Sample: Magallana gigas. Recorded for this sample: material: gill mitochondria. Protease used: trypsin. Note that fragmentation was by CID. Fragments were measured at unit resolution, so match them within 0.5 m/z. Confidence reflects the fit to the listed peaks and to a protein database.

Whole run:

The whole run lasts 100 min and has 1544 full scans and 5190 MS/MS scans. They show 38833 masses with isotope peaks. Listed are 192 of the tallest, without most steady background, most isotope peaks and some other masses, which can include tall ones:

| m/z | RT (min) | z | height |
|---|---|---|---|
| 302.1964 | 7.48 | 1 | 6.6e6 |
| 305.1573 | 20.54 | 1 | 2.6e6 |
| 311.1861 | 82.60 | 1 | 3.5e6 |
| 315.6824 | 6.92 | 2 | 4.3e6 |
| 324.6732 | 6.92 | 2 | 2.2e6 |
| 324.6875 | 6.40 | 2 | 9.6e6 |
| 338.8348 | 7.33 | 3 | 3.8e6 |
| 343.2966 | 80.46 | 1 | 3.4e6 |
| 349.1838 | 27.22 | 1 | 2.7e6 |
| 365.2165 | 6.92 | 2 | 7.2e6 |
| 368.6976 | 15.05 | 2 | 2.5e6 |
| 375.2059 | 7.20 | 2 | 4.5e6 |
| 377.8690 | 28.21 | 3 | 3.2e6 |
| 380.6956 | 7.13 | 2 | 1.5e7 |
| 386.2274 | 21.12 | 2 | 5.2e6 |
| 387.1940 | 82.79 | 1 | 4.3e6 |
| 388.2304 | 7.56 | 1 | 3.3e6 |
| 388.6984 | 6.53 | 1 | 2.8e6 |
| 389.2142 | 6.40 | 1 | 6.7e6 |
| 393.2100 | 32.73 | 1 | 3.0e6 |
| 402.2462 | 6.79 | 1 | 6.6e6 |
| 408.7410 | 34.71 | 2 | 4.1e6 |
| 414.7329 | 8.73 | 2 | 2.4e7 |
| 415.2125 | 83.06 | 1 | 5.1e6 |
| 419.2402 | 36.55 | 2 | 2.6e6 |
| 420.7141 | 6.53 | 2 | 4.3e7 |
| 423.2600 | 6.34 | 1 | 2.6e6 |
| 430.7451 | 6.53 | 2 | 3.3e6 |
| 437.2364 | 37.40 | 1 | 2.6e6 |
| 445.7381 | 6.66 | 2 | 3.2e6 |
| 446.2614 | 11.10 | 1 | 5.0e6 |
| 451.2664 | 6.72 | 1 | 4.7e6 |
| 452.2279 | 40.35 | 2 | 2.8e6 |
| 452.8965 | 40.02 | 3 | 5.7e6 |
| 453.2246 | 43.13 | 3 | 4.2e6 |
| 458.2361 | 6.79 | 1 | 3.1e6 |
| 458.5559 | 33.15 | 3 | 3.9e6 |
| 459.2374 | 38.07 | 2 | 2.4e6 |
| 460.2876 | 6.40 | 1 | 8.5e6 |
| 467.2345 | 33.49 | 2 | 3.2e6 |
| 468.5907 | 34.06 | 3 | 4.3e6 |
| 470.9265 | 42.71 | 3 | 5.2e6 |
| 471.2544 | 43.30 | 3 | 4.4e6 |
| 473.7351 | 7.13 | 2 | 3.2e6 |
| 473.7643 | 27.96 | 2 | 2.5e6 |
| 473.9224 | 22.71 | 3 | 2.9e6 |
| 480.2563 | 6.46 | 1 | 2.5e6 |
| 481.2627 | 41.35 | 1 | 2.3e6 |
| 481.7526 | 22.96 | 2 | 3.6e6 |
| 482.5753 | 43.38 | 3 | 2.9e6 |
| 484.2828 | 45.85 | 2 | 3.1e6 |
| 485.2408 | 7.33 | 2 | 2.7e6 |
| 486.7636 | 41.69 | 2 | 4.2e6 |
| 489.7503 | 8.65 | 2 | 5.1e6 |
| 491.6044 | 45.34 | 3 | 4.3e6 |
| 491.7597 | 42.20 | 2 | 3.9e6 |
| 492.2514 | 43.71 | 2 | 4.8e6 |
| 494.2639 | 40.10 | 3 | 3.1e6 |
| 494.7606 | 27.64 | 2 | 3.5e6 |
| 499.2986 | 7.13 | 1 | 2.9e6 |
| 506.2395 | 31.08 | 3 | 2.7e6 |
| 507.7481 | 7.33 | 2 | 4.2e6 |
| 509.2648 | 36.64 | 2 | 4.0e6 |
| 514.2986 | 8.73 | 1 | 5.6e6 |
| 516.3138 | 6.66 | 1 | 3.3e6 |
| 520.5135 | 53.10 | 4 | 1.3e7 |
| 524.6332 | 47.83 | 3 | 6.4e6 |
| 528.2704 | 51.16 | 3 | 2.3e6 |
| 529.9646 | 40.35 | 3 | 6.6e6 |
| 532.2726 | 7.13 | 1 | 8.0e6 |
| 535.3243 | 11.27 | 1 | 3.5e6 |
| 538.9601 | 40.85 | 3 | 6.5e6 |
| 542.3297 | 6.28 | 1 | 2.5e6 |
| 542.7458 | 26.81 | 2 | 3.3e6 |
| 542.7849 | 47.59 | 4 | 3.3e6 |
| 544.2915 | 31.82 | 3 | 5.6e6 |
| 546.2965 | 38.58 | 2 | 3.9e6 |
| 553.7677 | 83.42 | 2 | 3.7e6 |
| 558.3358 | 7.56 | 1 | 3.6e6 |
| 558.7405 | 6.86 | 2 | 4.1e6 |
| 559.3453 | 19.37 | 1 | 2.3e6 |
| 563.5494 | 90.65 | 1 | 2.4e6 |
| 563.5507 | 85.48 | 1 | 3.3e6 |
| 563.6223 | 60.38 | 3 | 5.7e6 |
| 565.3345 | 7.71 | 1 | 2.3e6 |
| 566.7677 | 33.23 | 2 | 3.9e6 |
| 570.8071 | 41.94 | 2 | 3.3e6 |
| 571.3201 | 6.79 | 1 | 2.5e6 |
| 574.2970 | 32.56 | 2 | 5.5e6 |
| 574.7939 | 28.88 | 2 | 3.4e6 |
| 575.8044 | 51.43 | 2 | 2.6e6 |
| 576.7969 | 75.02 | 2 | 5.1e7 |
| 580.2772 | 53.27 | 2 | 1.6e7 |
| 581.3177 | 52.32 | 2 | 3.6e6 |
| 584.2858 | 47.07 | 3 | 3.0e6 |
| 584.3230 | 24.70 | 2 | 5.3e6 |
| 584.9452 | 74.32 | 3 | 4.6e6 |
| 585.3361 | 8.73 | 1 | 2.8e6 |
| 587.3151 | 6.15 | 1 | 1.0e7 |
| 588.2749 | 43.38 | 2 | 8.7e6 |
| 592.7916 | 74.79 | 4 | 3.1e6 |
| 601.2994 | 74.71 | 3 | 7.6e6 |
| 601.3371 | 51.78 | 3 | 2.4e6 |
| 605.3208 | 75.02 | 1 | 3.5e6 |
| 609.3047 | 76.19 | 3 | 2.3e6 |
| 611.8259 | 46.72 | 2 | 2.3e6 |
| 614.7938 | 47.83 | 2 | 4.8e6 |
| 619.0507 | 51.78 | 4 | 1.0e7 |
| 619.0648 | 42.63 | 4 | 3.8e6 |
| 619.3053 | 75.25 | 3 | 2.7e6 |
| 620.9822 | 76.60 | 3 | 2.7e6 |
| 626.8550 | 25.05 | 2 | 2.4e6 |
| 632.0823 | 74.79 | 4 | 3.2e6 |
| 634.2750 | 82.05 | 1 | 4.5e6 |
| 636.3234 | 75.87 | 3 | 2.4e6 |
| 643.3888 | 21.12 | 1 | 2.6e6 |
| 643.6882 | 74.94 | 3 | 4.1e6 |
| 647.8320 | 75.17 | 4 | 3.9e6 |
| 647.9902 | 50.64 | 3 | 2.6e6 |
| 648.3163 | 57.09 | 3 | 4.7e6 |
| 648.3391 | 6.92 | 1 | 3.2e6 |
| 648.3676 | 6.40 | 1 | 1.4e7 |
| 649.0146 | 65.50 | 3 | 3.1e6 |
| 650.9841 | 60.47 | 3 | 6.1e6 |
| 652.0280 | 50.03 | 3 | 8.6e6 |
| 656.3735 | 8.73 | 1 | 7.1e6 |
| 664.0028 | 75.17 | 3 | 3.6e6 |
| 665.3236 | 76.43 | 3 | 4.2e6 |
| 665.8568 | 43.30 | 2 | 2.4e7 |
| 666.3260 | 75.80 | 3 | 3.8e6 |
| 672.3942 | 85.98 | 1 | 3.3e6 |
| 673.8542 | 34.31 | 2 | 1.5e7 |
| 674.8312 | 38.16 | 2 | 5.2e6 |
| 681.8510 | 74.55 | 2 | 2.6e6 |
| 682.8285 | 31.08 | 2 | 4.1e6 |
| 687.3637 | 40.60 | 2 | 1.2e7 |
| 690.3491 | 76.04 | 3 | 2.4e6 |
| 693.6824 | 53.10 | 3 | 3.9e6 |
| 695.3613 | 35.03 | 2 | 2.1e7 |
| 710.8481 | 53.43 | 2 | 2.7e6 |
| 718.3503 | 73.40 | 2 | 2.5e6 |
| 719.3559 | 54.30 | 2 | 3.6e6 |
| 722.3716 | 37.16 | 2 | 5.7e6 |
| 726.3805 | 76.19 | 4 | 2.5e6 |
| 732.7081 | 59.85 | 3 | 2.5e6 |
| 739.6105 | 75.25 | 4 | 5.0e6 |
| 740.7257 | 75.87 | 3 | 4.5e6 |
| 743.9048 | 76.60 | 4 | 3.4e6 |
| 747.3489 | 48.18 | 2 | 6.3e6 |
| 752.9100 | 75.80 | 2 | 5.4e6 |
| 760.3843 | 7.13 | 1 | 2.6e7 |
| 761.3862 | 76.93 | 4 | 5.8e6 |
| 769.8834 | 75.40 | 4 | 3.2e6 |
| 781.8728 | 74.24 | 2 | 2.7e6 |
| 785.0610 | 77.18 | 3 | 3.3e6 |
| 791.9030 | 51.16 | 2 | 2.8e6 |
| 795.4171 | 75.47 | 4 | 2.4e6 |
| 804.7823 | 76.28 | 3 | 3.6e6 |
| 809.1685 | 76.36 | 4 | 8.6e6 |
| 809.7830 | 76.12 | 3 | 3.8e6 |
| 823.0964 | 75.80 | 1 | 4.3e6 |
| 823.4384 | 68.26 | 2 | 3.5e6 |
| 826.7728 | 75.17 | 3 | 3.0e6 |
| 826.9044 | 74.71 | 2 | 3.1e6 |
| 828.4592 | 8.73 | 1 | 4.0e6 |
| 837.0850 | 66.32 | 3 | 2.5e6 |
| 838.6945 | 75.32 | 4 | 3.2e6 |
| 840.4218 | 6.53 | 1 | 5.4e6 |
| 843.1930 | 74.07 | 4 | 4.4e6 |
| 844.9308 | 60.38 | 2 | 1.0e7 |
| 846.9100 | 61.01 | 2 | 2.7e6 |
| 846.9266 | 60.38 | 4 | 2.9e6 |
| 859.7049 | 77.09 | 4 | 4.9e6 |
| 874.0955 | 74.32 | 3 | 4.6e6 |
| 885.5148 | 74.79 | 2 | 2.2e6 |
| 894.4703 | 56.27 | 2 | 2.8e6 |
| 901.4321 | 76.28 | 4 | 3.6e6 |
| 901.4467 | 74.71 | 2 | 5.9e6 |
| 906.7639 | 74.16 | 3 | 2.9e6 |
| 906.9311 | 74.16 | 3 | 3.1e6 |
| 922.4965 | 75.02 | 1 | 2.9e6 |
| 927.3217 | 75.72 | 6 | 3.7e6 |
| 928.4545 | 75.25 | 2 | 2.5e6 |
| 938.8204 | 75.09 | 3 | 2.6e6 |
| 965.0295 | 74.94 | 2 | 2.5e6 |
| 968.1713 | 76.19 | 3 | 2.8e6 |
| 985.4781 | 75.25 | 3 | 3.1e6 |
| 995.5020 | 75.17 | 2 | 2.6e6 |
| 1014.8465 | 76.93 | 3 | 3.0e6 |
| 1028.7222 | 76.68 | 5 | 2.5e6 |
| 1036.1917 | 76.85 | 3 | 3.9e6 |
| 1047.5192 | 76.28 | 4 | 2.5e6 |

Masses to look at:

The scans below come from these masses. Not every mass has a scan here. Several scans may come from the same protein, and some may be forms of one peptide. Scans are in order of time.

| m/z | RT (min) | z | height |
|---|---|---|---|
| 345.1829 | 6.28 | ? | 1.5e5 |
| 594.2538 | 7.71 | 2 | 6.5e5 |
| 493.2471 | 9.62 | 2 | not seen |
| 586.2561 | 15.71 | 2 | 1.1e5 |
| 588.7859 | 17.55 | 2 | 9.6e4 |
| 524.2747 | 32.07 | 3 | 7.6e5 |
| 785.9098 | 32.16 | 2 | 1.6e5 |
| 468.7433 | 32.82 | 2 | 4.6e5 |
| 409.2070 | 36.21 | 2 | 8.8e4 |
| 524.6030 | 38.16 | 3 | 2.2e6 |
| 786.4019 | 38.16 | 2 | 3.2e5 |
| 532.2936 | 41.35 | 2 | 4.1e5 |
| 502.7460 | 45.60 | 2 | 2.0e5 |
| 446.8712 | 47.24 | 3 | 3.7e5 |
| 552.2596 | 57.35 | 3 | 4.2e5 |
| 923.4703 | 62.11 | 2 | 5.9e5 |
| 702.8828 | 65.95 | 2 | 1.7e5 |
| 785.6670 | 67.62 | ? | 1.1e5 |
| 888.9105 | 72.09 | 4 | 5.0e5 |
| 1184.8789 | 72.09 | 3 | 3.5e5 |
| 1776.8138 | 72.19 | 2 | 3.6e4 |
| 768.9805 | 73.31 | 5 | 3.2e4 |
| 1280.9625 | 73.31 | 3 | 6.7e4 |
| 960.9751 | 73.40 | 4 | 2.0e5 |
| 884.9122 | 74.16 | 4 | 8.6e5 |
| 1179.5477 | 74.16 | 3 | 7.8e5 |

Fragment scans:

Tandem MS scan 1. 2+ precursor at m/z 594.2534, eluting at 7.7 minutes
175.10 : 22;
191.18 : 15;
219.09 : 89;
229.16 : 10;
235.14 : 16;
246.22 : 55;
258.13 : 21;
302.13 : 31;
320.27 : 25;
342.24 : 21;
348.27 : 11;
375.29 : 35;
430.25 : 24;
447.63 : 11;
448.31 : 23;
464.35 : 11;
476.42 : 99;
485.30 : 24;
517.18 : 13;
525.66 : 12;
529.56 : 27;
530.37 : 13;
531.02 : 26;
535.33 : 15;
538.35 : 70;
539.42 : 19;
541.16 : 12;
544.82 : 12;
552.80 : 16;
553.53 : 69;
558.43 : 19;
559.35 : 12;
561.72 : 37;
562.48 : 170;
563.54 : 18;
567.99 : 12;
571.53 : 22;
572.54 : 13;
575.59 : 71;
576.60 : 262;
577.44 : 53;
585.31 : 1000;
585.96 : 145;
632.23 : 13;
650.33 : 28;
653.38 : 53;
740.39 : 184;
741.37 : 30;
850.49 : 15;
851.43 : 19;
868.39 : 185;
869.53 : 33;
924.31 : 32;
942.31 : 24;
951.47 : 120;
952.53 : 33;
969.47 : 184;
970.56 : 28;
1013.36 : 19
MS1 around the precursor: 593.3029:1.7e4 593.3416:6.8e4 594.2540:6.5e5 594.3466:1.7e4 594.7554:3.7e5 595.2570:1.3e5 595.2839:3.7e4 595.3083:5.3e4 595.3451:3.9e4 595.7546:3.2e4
Rank 1: M(+15.99)ATQSDYEAR, confident
From: Receptor ligand binding region domain-containing protein (A0A8W8KBL8, Magallana gigas)
Explained peaks: 175.10 y1; 219.09 b2; 246.22 y2; 302.13 b3-H2O; 320.27 b3; 375.29 y3; 430.25 b4-H2O; 448.31 b4; 476.42 y8-H2O(2+); 485.30 y8(2+); 535.33 b5; 538.35 y4; 539.42 y4 13C; 585.31 prec-H2O(2+); 650.33 b6; 653.38 y5; 740.39 y6; 741.37 y6 13C; 868.39 y7; 869.53 y7 13C; 924.31 b8-H2O; 942.31 b8; 951.47 y8-H2O; 969.47 y8; 970.56 y8 13C

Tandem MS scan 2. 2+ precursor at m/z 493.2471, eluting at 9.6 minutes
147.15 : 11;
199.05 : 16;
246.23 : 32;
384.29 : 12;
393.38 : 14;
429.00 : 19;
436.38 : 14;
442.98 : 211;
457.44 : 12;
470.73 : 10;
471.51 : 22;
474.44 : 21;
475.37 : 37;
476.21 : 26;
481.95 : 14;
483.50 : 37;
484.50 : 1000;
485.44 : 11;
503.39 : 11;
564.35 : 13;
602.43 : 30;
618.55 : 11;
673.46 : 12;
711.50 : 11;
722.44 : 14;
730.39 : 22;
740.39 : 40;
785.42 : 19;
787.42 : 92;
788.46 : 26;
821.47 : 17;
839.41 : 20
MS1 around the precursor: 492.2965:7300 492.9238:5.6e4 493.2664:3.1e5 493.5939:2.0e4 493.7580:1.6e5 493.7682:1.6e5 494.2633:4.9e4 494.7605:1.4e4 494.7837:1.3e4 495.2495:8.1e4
Rank 1: TPGEEPEVK, confident
From: PDZ domain-containing protein 2 (CGI_10016149, K1QMW0, Magallana gigas)
Explained peaks: 147.15 y1; 246.23 y2; 442.98 y8(2+); 484.50 prec-H2O(2+); 730.39 y6; 740.39 b7; 787.42 y7; 788.46 y7 13C; 839.41 b8

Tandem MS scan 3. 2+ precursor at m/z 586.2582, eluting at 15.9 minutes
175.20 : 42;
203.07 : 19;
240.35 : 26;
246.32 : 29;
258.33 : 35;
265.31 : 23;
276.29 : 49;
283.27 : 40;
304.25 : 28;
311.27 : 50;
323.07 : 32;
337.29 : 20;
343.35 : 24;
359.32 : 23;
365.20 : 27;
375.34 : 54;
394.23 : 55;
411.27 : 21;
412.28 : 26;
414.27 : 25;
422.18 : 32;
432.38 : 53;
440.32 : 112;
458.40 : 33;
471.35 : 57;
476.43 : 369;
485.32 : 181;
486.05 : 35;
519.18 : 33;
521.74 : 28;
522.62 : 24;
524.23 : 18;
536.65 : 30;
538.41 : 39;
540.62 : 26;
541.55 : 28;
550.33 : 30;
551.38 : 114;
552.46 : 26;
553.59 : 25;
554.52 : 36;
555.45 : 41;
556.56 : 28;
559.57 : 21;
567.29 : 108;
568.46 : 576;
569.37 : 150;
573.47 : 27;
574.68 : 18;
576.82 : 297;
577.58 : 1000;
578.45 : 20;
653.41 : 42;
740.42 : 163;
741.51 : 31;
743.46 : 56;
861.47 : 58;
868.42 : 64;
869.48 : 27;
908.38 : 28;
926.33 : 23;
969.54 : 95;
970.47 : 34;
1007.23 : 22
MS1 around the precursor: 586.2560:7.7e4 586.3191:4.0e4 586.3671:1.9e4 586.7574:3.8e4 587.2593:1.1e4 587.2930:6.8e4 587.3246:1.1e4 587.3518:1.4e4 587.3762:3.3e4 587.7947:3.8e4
Compared with scan 1, the neutral mass is about 15.99 Da lighter. Shared peaks include that scan's y2, y3, y4, y5, y6, y7, y8 and y8(2+). Shifted by that mass: scan 1's b3 to 304.25, b4 to 432.38.
Rank 1: MATQSDYEAR, confident
From: Receptor ligand binding region domain-containing protein (A0A8W8KBL8, Magallana gigas)
Explained peaks: 246.32 y2; 276.29 a3; 304.25 b3; 375.34 y3; 414.27 b4-H2O; 432.38 b4; 476.43 y8-H2O(2+); 485.32 y8(2+); 538.41 y4; 577.58 prec-H2O(2+); 653.41 y5; 740.42 y6; 741.51 y6 13C; 868.42 y7; 869.48 y7 13C; 908.38 b8-H2O; 969.54 y8; 970.47 y8 13C

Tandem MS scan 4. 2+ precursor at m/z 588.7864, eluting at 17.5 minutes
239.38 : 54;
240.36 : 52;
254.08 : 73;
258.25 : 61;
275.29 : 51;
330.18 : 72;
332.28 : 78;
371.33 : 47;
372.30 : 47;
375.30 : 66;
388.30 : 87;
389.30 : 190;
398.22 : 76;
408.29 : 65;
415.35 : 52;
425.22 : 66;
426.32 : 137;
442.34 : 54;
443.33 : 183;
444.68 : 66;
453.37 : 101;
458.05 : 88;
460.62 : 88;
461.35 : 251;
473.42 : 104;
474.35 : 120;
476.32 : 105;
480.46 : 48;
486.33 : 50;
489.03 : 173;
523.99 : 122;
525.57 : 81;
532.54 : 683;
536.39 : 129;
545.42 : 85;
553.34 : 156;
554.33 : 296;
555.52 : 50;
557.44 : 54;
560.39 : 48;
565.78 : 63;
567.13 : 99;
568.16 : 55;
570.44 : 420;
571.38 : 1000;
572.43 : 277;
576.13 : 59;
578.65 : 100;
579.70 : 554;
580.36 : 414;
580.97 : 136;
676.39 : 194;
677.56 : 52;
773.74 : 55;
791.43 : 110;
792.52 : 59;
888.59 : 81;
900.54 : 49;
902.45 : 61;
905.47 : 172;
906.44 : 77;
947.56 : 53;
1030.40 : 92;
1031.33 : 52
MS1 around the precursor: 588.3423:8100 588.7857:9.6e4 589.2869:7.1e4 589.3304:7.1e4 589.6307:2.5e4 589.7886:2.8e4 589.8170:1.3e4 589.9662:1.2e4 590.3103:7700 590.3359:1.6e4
Rank 1: (+42.01)-ASANDSKWQK, confident
From: Ras-related protein Rab-3 (A0A8W8JAA7, Magallana gigas)
Explained peaks: 254.08 b3-H2O; 258.25 y2-NH3; 275.29 y2; 443.33 y3-H2O; 453.37 y7(2+); 461.35 y3; 489.03 y8(2+); 532.54 y9(2+); 571.38 y4-H2O; 572.43 y4-H2O 13C; 579.70 prec-H2O(2+); 676.39 y5; 677.56 y5 13C; 791.43 y6; 792.52 y6 13C; 902.45 b8; 905.47 y7; 906.44 y7 13C; 1030.40 b9; 1031.33 b9 13C

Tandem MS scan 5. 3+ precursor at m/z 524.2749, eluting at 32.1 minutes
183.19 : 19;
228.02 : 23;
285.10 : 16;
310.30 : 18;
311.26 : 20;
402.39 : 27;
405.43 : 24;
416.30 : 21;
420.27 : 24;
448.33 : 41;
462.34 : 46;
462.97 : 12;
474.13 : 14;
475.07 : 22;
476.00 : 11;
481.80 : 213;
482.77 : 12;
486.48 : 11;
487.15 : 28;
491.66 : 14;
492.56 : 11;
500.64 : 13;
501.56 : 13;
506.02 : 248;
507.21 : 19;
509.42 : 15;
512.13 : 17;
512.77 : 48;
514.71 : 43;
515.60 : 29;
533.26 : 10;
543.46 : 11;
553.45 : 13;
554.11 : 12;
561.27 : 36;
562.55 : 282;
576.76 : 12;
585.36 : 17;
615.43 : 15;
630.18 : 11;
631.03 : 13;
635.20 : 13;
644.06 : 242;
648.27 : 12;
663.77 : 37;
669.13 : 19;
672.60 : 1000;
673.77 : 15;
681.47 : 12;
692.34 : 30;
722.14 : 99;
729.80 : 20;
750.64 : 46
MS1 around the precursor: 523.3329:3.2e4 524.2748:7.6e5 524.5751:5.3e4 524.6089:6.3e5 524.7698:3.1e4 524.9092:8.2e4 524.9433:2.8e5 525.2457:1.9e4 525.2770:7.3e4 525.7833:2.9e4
Rank 1: AGVGYLSNGHNVVQR, confident
From: NADH:ubiquinone reductase (H(+)-translocating) (Q9T7K4, Magallana gigas)
Explained peaks: 228.02 b3; 402.39 y3; 405.43 y7(2+); 420.27 a5; 448.33 b5; 462.34 y8(2+); 481.80 y13(3+); 506.02 y9(2+); 561.27 b6; 562.55 y10(2+); 644.06 y11(2+); 672.60 y12(2+); 722.14 y13(2+); 750.64 y14(2+)

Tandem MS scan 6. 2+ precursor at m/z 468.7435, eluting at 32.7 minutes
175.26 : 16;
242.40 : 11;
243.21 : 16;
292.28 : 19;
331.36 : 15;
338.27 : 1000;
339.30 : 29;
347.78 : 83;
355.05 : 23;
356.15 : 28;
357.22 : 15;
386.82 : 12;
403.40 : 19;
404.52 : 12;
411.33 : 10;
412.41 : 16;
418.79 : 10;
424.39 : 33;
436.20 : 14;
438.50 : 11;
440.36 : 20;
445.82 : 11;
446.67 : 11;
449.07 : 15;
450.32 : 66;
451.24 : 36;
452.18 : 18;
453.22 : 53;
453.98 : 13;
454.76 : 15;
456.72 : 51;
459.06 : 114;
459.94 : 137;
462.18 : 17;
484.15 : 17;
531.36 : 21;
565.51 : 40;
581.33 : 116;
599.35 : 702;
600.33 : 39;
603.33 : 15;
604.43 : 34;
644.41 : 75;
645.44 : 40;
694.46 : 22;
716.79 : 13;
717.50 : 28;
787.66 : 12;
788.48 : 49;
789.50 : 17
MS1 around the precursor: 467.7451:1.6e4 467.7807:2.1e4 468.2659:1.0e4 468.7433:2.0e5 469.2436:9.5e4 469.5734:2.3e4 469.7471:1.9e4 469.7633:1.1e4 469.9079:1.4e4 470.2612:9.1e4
Rank 1: (+42.01)-AELKDYR, confident
From: Large neutral amino acids transporter small subunit 2 (CGI_10026750, K1RCM5, Magallana gigas)
Explained peaks: 338.27 y2; 347.78 y5(2+); 356.15 b3; 453.22 y3; 459.94 prec-H2O(2+); 581.33 y4; 599.35 b5; 600.33 b5 13C; 694.46 y5

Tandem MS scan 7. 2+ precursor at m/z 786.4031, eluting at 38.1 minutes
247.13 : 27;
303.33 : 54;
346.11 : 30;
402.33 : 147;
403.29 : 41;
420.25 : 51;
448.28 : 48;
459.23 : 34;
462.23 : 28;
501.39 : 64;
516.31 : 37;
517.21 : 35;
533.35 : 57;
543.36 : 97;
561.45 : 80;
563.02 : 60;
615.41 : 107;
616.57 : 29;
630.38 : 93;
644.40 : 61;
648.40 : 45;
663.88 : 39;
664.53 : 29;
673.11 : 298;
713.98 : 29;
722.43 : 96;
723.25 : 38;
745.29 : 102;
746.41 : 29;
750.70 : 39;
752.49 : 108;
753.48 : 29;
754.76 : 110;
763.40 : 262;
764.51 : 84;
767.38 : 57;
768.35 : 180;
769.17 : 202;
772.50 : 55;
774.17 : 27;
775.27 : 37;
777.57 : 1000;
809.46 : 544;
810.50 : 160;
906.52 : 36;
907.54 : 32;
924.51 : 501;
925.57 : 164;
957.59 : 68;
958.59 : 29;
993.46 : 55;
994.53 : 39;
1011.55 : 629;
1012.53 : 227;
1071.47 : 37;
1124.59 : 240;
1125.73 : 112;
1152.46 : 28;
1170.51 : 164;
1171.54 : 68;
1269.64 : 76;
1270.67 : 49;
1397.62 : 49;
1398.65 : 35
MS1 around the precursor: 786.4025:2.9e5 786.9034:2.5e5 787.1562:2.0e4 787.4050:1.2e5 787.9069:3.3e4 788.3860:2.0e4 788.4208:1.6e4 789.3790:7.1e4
Compared with scan 5, the neutral mass is about 0.99 Da heavier. Recurring here: scan 5's b5, b6, y3, y10(2+), y11(2+) and y13(2+).
Rank 1: AGVGYLSN(+0.98)GHNVVQR, confident
From: NADH:ubiquinone reductase (H(+)-translocating) (Q9T7K4, Magallana gigas)
Explained peaks: 303.33 y2; 402.33 y3; 403.29 y3 13C; 420.25 a5; 448.28 b5; 501.39 y4; 533.35 a6; 543.36 b6-H2O; 561.45 b6; 563.02 y10(2+); 615.41 y5; 616.57 y5 13C; 630.38 b7-H2O; 644.40 y11(2+); 648.40 b7; 673.11 y12(2+); 722.43 y13(2+); 745.29 b8-H2O; 752.49 y6; 753.48 y6 13C; 763.40 b8; 764.51 b8 13C; 777.57 prec-H2O(2+); 809.46 y7; 810.50 y7 13C; 906.52 y8-H2O; 924.51 y8; 925.57 y8 13C; 957.59 b10; 958.59 b10 13C; 993.46 y9-H2O; 1011.55 y9; 1012.53 y9 13C; 1071.47 b11; 1124.59 y10; 1125.73 y10 13C; 1170.51 b12; 1171.54 b12 13C; 1397.62 b14; 1398.65 b14 13C

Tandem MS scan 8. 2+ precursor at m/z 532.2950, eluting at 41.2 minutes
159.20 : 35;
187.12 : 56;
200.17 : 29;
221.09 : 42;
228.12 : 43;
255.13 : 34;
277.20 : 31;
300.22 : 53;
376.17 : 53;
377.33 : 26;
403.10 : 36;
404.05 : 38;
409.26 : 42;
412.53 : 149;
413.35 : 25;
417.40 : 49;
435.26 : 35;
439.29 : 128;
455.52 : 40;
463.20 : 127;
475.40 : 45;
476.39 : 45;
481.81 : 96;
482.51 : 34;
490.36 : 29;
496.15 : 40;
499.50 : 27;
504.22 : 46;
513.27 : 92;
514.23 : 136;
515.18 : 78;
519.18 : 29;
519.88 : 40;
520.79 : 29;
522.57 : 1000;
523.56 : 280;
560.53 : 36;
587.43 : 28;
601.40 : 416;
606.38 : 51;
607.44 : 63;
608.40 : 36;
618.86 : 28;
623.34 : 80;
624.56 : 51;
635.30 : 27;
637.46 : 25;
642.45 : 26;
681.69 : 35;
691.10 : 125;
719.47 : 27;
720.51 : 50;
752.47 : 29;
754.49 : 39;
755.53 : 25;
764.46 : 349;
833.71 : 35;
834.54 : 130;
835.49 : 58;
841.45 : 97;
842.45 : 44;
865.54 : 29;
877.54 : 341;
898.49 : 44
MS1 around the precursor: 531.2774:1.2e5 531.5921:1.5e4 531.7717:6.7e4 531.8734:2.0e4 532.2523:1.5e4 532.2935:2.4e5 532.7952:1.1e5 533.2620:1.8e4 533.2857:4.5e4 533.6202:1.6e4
Rank 1: SVIYPTIDR, likely
From: a variant or close relative of Mitochondria-eating protein C-terminal domain-containing protein (CGI_10002917, K1QK25, Magallana gigas), if the peptide is right
Explained peaks: 159.20 a2; 187.12 b2; 300.22 b3; 435.26 a4; 439.29 y7(2+); 463.20 b4; 504.22 y4; 601.40 y5; 764.46 y6; 877.54 y7

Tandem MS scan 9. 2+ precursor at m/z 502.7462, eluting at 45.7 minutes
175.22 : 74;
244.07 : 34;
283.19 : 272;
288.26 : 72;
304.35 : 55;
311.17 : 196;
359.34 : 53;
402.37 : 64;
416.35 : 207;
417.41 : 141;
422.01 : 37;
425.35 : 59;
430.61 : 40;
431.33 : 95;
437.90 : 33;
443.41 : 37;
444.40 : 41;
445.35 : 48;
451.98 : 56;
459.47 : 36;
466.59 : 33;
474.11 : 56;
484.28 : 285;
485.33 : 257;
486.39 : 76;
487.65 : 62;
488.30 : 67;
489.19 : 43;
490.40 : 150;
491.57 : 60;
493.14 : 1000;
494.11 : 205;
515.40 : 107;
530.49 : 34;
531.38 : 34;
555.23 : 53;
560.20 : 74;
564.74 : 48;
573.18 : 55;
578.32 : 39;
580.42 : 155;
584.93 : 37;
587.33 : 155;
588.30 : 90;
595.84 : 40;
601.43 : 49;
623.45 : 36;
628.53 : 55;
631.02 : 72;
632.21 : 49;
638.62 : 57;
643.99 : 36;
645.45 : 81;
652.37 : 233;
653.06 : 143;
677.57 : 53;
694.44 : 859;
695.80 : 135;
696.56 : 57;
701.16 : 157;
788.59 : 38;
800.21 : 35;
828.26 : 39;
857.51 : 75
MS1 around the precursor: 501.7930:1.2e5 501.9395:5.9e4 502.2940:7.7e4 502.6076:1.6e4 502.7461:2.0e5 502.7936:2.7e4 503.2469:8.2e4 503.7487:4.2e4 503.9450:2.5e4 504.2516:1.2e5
Rank 1: FYNYLER, confident
From: cystathionine gamma-lyase (CGI_10027044, K1RR14, Magallana gigas)
Explained peaks: 175.22 y1; 283.19 a2; 304.35 y2; 311.17 b2; 425.35 b3; 580.42 y4; 694.44 y5; 857.51 y6

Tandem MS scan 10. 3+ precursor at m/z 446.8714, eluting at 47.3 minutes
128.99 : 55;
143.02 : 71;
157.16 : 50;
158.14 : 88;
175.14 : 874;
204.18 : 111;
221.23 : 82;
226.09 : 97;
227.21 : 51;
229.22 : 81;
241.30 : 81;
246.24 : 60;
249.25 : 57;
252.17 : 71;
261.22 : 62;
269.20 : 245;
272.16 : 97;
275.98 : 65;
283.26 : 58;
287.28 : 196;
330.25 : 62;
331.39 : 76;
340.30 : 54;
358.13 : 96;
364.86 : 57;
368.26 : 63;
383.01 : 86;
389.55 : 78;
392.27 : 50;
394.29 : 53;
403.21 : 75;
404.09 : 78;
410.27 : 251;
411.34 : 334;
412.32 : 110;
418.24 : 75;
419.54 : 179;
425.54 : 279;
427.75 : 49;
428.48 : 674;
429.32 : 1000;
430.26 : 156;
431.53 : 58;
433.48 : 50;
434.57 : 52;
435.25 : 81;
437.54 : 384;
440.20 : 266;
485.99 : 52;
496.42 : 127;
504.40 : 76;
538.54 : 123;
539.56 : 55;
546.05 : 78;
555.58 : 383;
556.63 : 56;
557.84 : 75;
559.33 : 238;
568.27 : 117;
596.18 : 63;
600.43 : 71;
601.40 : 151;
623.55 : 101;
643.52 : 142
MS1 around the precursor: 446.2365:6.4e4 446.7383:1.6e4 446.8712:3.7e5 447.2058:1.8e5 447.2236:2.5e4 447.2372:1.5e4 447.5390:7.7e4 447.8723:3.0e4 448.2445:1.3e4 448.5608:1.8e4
Rank 1: unknown

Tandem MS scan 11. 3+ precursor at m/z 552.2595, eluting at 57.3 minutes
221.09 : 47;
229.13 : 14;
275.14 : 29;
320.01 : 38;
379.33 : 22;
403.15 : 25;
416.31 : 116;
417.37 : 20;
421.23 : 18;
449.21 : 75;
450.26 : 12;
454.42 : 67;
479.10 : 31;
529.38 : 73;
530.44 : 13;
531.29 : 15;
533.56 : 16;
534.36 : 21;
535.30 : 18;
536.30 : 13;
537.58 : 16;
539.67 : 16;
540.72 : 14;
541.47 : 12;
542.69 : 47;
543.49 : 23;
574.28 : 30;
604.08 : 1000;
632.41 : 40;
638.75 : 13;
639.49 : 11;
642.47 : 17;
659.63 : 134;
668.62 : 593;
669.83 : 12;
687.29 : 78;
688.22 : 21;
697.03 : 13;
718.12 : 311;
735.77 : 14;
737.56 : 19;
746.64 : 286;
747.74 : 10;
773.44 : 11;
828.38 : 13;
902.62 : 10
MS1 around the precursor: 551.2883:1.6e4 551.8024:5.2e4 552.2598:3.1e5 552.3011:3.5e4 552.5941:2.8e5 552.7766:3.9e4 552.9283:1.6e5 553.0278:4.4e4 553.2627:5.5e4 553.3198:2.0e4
Rank 1: YGVEPSDAWRDFGR, probable
From: Mitochondria-eating protein C-terminal domain-containing protein (CGI_10002917, K1QK25, Magallana gigas)
Explained peaks: 221.09 b2; 320.01 b3; 379.33 y3; 403.15 y10(3+); 449.21 b4; 450.26 b4 13C; 454.42 y7(2+); 479.10 y12(3+); 604.08 y10(2+); 632.41 y5-H2O; 659.63 y11-H2O(2+) or y11-NH3(2+); 668.62 y11(2+); 718.12 y12(2+); 746.64 y13(2+)

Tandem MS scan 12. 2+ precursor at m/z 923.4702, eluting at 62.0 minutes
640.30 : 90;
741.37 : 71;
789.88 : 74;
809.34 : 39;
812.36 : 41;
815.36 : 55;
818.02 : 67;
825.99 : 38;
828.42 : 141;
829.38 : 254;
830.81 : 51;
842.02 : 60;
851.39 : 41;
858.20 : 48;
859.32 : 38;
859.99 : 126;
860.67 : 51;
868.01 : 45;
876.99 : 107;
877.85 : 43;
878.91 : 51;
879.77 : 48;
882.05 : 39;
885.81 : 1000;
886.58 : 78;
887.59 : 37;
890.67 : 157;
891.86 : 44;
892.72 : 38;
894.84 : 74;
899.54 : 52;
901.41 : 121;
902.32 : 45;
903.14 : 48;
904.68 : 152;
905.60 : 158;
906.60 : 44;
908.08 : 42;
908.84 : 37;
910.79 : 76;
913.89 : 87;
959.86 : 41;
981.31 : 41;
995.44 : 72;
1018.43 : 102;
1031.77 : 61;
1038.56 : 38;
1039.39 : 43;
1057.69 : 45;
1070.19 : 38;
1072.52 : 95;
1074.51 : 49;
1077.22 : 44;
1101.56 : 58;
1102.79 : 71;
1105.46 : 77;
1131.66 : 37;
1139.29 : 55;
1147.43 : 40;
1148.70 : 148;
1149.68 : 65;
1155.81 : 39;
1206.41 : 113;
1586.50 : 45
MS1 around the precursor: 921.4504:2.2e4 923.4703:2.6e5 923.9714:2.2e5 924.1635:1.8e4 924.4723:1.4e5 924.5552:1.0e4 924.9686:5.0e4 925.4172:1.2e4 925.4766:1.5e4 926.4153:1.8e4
Rank 1: ASPPSTVTSPSGSMSLVAIG, possible
From: NADH:ubiquinone reductase (H(+)-translocating) (Q9T7K4, Magallana gigas), if the peptide is right
Explained peaks: 640.30 b7; 741.37 b8; 828.42 b9; 1018.43 y11; 1105.46 y12; 1206.41 y13

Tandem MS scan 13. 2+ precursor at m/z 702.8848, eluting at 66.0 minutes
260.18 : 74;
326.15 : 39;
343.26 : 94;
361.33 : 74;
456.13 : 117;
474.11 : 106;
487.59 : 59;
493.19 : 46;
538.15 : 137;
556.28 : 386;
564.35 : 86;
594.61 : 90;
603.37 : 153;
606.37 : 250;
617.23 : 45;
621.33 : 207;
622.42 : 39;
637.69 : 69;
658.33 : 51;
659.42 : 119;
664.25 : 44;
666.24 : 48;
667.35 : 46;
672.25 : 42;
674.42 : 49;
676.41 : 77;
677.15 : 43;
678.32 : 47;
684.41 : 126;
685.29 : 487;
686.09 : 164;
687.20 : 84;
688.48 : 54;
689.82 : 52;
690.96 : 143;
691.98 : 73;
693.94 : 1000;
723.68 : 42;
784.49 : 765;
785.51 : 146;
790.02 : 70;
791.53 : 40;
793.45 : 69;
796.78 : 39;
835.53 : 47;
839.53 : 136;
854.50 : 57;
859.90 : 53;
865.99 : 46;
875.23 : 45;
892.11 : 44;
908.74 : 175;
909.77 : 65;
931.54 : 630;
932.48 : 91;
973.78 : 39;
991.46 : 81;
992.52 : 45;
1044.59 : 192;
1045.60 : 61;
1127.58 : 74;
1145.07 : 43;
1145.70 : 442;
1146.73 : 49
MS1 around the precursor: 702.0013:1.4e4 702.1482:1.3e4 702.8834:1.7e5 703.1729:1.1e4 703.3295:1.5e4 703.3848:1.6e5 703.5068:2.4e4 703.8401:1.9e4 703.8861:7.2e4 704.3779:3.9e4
Rank 1: MQTLFPNAELLK, probable
From: Dedicator of cytokinesis protein 1 (A0A8W8J173, Magallana gigas)
Explained peaks: 343.26 b3-H2O; 456.13 b4-H2O; 474.11 b4; 564.35 y10-H2O(2+); 603.37 b5-H2O; 621.33 b5; 622.42 b5 13C; 693.94 prec-H2O(2+); 784.49 y7; 785.51 y7 13C; 931.54 y8; 932.48 y8 13C; 1044.59 y9; 1045.60 y9 13C; 1145.70 y10; 1146.73 y10 13C

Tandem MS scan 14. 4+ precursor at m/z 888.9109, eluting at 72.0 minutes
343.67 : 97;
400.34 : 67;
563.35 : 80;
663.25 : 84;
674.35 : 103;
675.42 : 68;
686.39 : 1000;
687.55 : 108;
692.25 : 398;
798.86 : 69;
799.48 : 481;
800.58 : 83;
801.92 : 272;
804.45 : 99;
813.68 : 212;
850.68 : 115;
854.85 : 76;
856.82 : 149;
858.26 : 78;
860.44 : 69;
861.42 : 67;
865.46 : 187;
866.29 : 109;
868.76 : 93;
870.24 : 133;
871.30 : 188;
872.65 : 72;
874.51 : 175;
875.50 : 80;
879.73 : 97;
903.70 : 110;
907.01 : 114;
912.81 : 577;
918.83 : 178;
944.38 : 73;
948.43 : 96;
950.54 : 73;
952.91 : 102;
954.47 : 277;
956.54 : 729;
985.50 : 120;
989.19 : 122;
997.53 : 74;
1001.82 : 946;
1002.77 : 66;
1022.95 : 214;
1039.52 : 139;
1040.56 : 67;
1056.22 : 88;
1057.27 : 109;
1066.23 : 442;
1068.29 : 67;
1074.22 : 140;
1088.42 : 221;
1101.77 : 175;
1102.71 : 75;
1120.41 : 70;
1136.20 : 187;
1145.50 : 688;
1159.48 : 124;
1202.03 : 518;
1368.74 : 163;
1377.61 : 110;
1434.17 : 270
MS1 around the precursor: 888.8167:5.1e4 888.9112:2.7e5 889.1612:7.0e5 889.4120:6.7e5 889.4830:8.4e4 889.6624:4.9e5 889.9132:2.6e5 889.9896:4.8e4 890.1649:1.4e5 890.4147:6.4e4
Rank 1: TSNFLEPAEGLGEDSTVNM(+15.99)DNNSESVIPQGAWK, probable
From: NADH:ubiquinone reductase (H(+)-translocating) (Q9T7K4, Magallana gigas)
Explained peaks: 343.67 y6(2+); 400.34 y7(2+); 563.35 b5; 674.35 b6-H2O; 686.39 y6; 687.55 y6 13C; 692.25 b6; 799.48 y7; 800.58 y7 13C; 860.44 b8; 865.46 b17-H2O(2+); 874.51 b17(2+); 903.70 y16(2+); 952.91 y17(2+); 985.50 y9; 1159.48 b11; 1368.74 b26-H2O(2+); 1377.61 b26(2+); 1434.17 b27(2+)

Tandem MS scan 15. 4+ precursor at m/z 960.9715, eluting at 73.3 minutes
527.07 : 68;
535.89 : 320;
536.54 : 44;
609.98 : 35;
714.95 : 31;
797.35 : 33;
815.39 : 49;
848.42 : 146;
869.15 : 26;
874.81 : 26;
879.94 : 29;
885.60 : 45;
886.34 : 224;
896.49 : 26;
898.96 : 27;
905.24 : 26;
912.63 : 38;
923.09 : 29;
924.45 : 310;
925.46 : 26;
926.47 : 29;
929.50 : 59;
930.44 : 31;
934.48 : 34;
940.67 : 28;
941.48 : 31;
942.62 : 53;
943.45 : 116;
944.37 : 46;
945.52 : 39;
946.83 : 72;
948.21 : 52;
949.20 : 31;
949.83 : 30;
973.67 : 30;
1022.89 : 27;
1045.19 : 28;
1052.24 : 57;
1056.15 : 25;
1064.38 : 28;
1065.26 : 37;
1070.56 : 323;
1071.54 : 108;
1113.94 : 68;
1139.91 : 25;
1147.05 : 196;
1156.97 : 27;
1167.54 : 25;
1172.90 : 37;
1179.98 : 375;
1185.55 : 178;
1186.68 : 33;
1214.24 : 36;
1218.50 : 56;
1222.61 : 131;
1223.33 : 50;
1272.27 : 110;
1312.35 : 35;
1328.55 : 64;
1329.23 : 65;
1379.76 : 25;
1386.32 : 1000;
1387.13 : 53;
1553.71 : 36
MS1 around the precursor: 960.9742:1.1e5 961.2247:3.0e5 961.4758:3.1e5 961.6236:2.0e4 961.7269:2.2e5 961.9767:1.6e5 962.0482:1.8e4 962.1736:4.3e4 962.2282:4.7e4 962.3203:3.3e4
Rank 1: TTSVQATGSKGEAPLWNEEDGWVVLDPPSDTAVVER, probable
From: ATP synthase subunit b (A0A8W8J0D1, Magallana gigas)
Explained peaks: 535.89 y10(2+); 815.39 b9-H2O; 929.50 b18(2+); 943.45 b10-H2O; 973.67 y9; 1070.56 y10; 1071.54 y10 13C; 1167.54 y11-H2O; 1185.55 y11; 1186.68 y11 13C; 1218.50 b13; 1222.61 b23(2+); 1272.27 b24(2+); 1312.35 y23(2+); 1379.76 y13-H2O; 1386.32 b26(2+)

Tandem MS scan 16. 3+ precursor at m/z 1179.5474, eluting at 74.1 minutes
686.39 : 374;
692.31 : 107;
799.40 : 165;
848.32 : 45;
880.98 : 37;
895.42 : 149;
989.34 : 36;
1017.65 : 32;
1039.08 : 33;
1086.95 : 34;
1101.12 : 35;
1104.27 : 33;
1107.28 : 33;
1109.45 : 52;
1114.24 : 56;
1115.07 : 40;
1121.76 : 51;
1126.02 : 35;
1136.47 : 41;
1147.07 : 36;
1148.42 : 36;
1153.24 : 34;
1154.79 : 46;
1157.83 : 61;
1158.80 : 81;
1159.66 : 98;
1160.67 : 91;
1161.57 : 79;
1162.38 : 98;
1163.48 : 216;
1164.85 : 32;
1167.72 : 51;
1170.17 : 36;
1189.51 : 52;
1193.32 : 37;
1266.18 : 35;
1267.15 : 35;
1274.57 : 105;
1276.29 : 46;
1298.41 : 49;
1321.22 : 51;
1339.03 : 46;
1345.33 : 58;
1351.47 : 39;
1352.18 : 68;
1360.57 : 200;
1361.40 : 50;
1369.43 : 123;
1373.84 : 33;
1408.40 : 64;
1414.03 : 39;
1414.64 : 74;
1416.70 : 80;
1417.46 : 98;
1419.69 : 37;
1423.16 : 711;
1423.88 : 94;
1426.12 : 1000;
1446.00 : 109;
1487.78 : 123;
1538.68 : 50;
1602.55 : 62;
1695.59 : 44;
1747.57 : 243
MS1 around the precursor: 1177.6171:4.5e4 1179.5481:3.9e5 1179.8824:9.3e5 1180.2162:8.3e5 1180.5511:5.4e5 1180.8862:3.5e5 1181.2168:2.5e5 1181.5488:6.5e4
Relative to scan 14, this peptide measures about 15.99 Da lighter. Shared peaks include scan 14's b6, y6 and y7. Moved by the same mass, divided by the ion's charge: that scan's b26(2+) to 1369.43, b27(2+) to 1426.12, y16(2+) to 895.42.
Rank 1: TSNFLEPAEGLGEDSTVNMDNNSESVIPQGAWK, probable
From: NADH:ubiquinone reductase (H(+)-translocating) (Q9T7K4, Magallana gigas)
Explained peaks: 686.39 y6; 692.31 b6; 799.40 y7; 895.42 y16(2+); 989.34 b9; 1039.08 y19(2+); 1159.66 b22-H2O(2+) or b11; 1189.51 y22(2+); 1274.57 y24(2+); 1339.03 y25(2+); 1360.57 b26-H2O(2+); 1369.43 b26(2+); 1423.16 y27(2+); 1426.12 b27(2+); 1487.78 y28(2+); 1538.68 b29(2+)

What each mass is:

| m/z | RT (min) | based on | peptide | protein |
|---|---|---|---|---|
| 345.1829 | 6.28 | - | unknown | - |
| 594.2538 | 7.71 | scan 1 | M(+15.99)ATQSDYEAR | Receptor ligand binding region domain-containing protein (A0A8W8KBL8) |
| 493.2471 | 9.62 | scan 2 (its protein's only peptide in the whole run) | TPGEEPEVK | PDZ domain-containing protein 2 (K1QMW0) (rests on one peptide) |
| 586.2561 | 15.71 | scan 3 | MATQSDYEAR | Receptor ligand binding region domain-containing protein (A0A8W8KBL8) |
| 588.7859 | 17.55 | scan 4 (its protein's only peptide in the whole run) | (+42.01)-ASANDSKWQK | Ras-related protein Rab-3 (A0A8W8JAA7) (rests on one peptide) |
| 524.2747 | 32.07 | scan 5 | AGVGYLSNGHNVVQR | NADH:ubiquinone reductase (H(+)-translocating) (Q9T7K4) |
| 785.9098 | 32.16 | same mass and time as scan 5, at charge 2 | AGVGYLSNGHNVVQR | NADH:ubiquinone reductase (H(+)-translocating) (Q9T7K4) |
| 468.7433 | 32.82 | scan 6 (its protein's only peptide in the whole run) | (+42.01)-AELKDYR | Large neutral amino acids transporter small subunit 2 (K1RCM5) (rests on one peptide) |
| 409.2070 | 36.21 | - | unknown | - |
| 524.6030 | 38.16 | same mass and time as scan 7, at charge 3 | AGVGYLSN(+0.98)GHNVVQR | NADH:ubiquinone reductase (H(+)-translocating) (Q9T7K4) |
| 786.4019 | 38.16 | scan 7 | AGVGYLSN(+0.98)GHNVVQR | NADH:ubiquinone reductase (H(+)-translocating) (Q9T7K4) |
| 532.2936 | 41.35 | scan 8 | SVIYPTIDR (uncertain) | a variant or close relative of Mitochondria-eating protein C-terminal domain-containing protein (K1QK25), if the peptide is right |
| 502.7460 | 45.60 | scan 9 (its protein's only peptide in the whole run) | FYNYLER | cystathionine gamma-lyase (K1RR14) (rests on one peptide) |
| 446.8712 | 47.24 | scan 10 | unknown | - |
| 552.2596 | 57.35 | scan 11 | YGVEPSDAWRDFGR | Mitochondria-eating protein C-terminal domain-containing protein (K1QK25) |
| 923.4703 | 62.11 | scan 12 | ASPPSTVTSPSGSMSLVAIG (uncertain) | NADH:ubiquinone reductase (H(+)-translocating) (Q9T7K4), if the peptide is right |
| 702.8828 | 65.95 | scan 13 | MQTLFPNAELLK | Dedicator of cytokinesis protein 1 (A0A8W8J173) |
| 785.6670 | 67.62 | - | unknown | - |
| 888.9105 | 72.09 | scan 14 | TSNFLEPAEGLGEDSTVNM(+15.99)DNNSESVIPQGAWK | NADH:ubiquinone reductase (H(+)-translocating) (Q9T7K4) |
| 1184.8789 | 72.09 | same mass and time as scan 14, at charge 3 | TSNFLEPAEGLGEDSTVNM(+15.99)DNNSESVIPQGAWK | NADH:ubiquinone reductase (H(+)-translocating) (Q9T7K4) |
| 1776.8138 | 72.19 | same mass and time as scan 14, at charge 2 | TSNFLEPAEGLGEDSTVNM(+15.99)DNNSESVIPQGAWK | NADH:ubiquinone reductase (H(+)-translocating) (Q9T7K4) |
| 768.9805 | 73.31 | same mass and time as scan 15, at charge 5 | TTSVQATGSKGEAPLWNEEDGWVVLDPPSDTAVVER | ATP synthase subunit b (A0A8W8J0D1) |
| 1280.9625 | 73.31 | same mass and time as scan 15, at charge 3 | TTSVQATGSKGEAPLWNEEDGWVVLDPPSDTAVVER | ATP synthase subunit b (A0A8W8J0D1) |
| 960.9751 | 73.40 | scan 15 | TTSVQATGSKGEAPLWNEEDGWVVLDPPSDTAVVER | ATP synthase subunit b (A0A8W8J0D1) |
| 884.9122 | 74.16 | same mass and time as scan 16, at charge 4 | TSNFLEPAEGLGEDSTVNMDNNSESVIPQGAWK | NADH:ubiquinone reductase (H(+)-translocating) (Q9T7K4) |
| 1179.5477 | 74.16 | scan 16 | TSNFLEPAEGLGEDSTVNMDNNSESVIPQGAWK | NADH:ubiquinone reductase (H(+)-translocating) (Q9T7K4) |

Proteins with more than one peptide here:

- Scans 5, 7, 14 and 16: 2 peptides of NADH:ubiquinone reductase (H(+)-translocating) (Q9T7K4, Magallana gigas). These scans cover residues 498-545 of its 565 residues. Scan 12 may belong here too.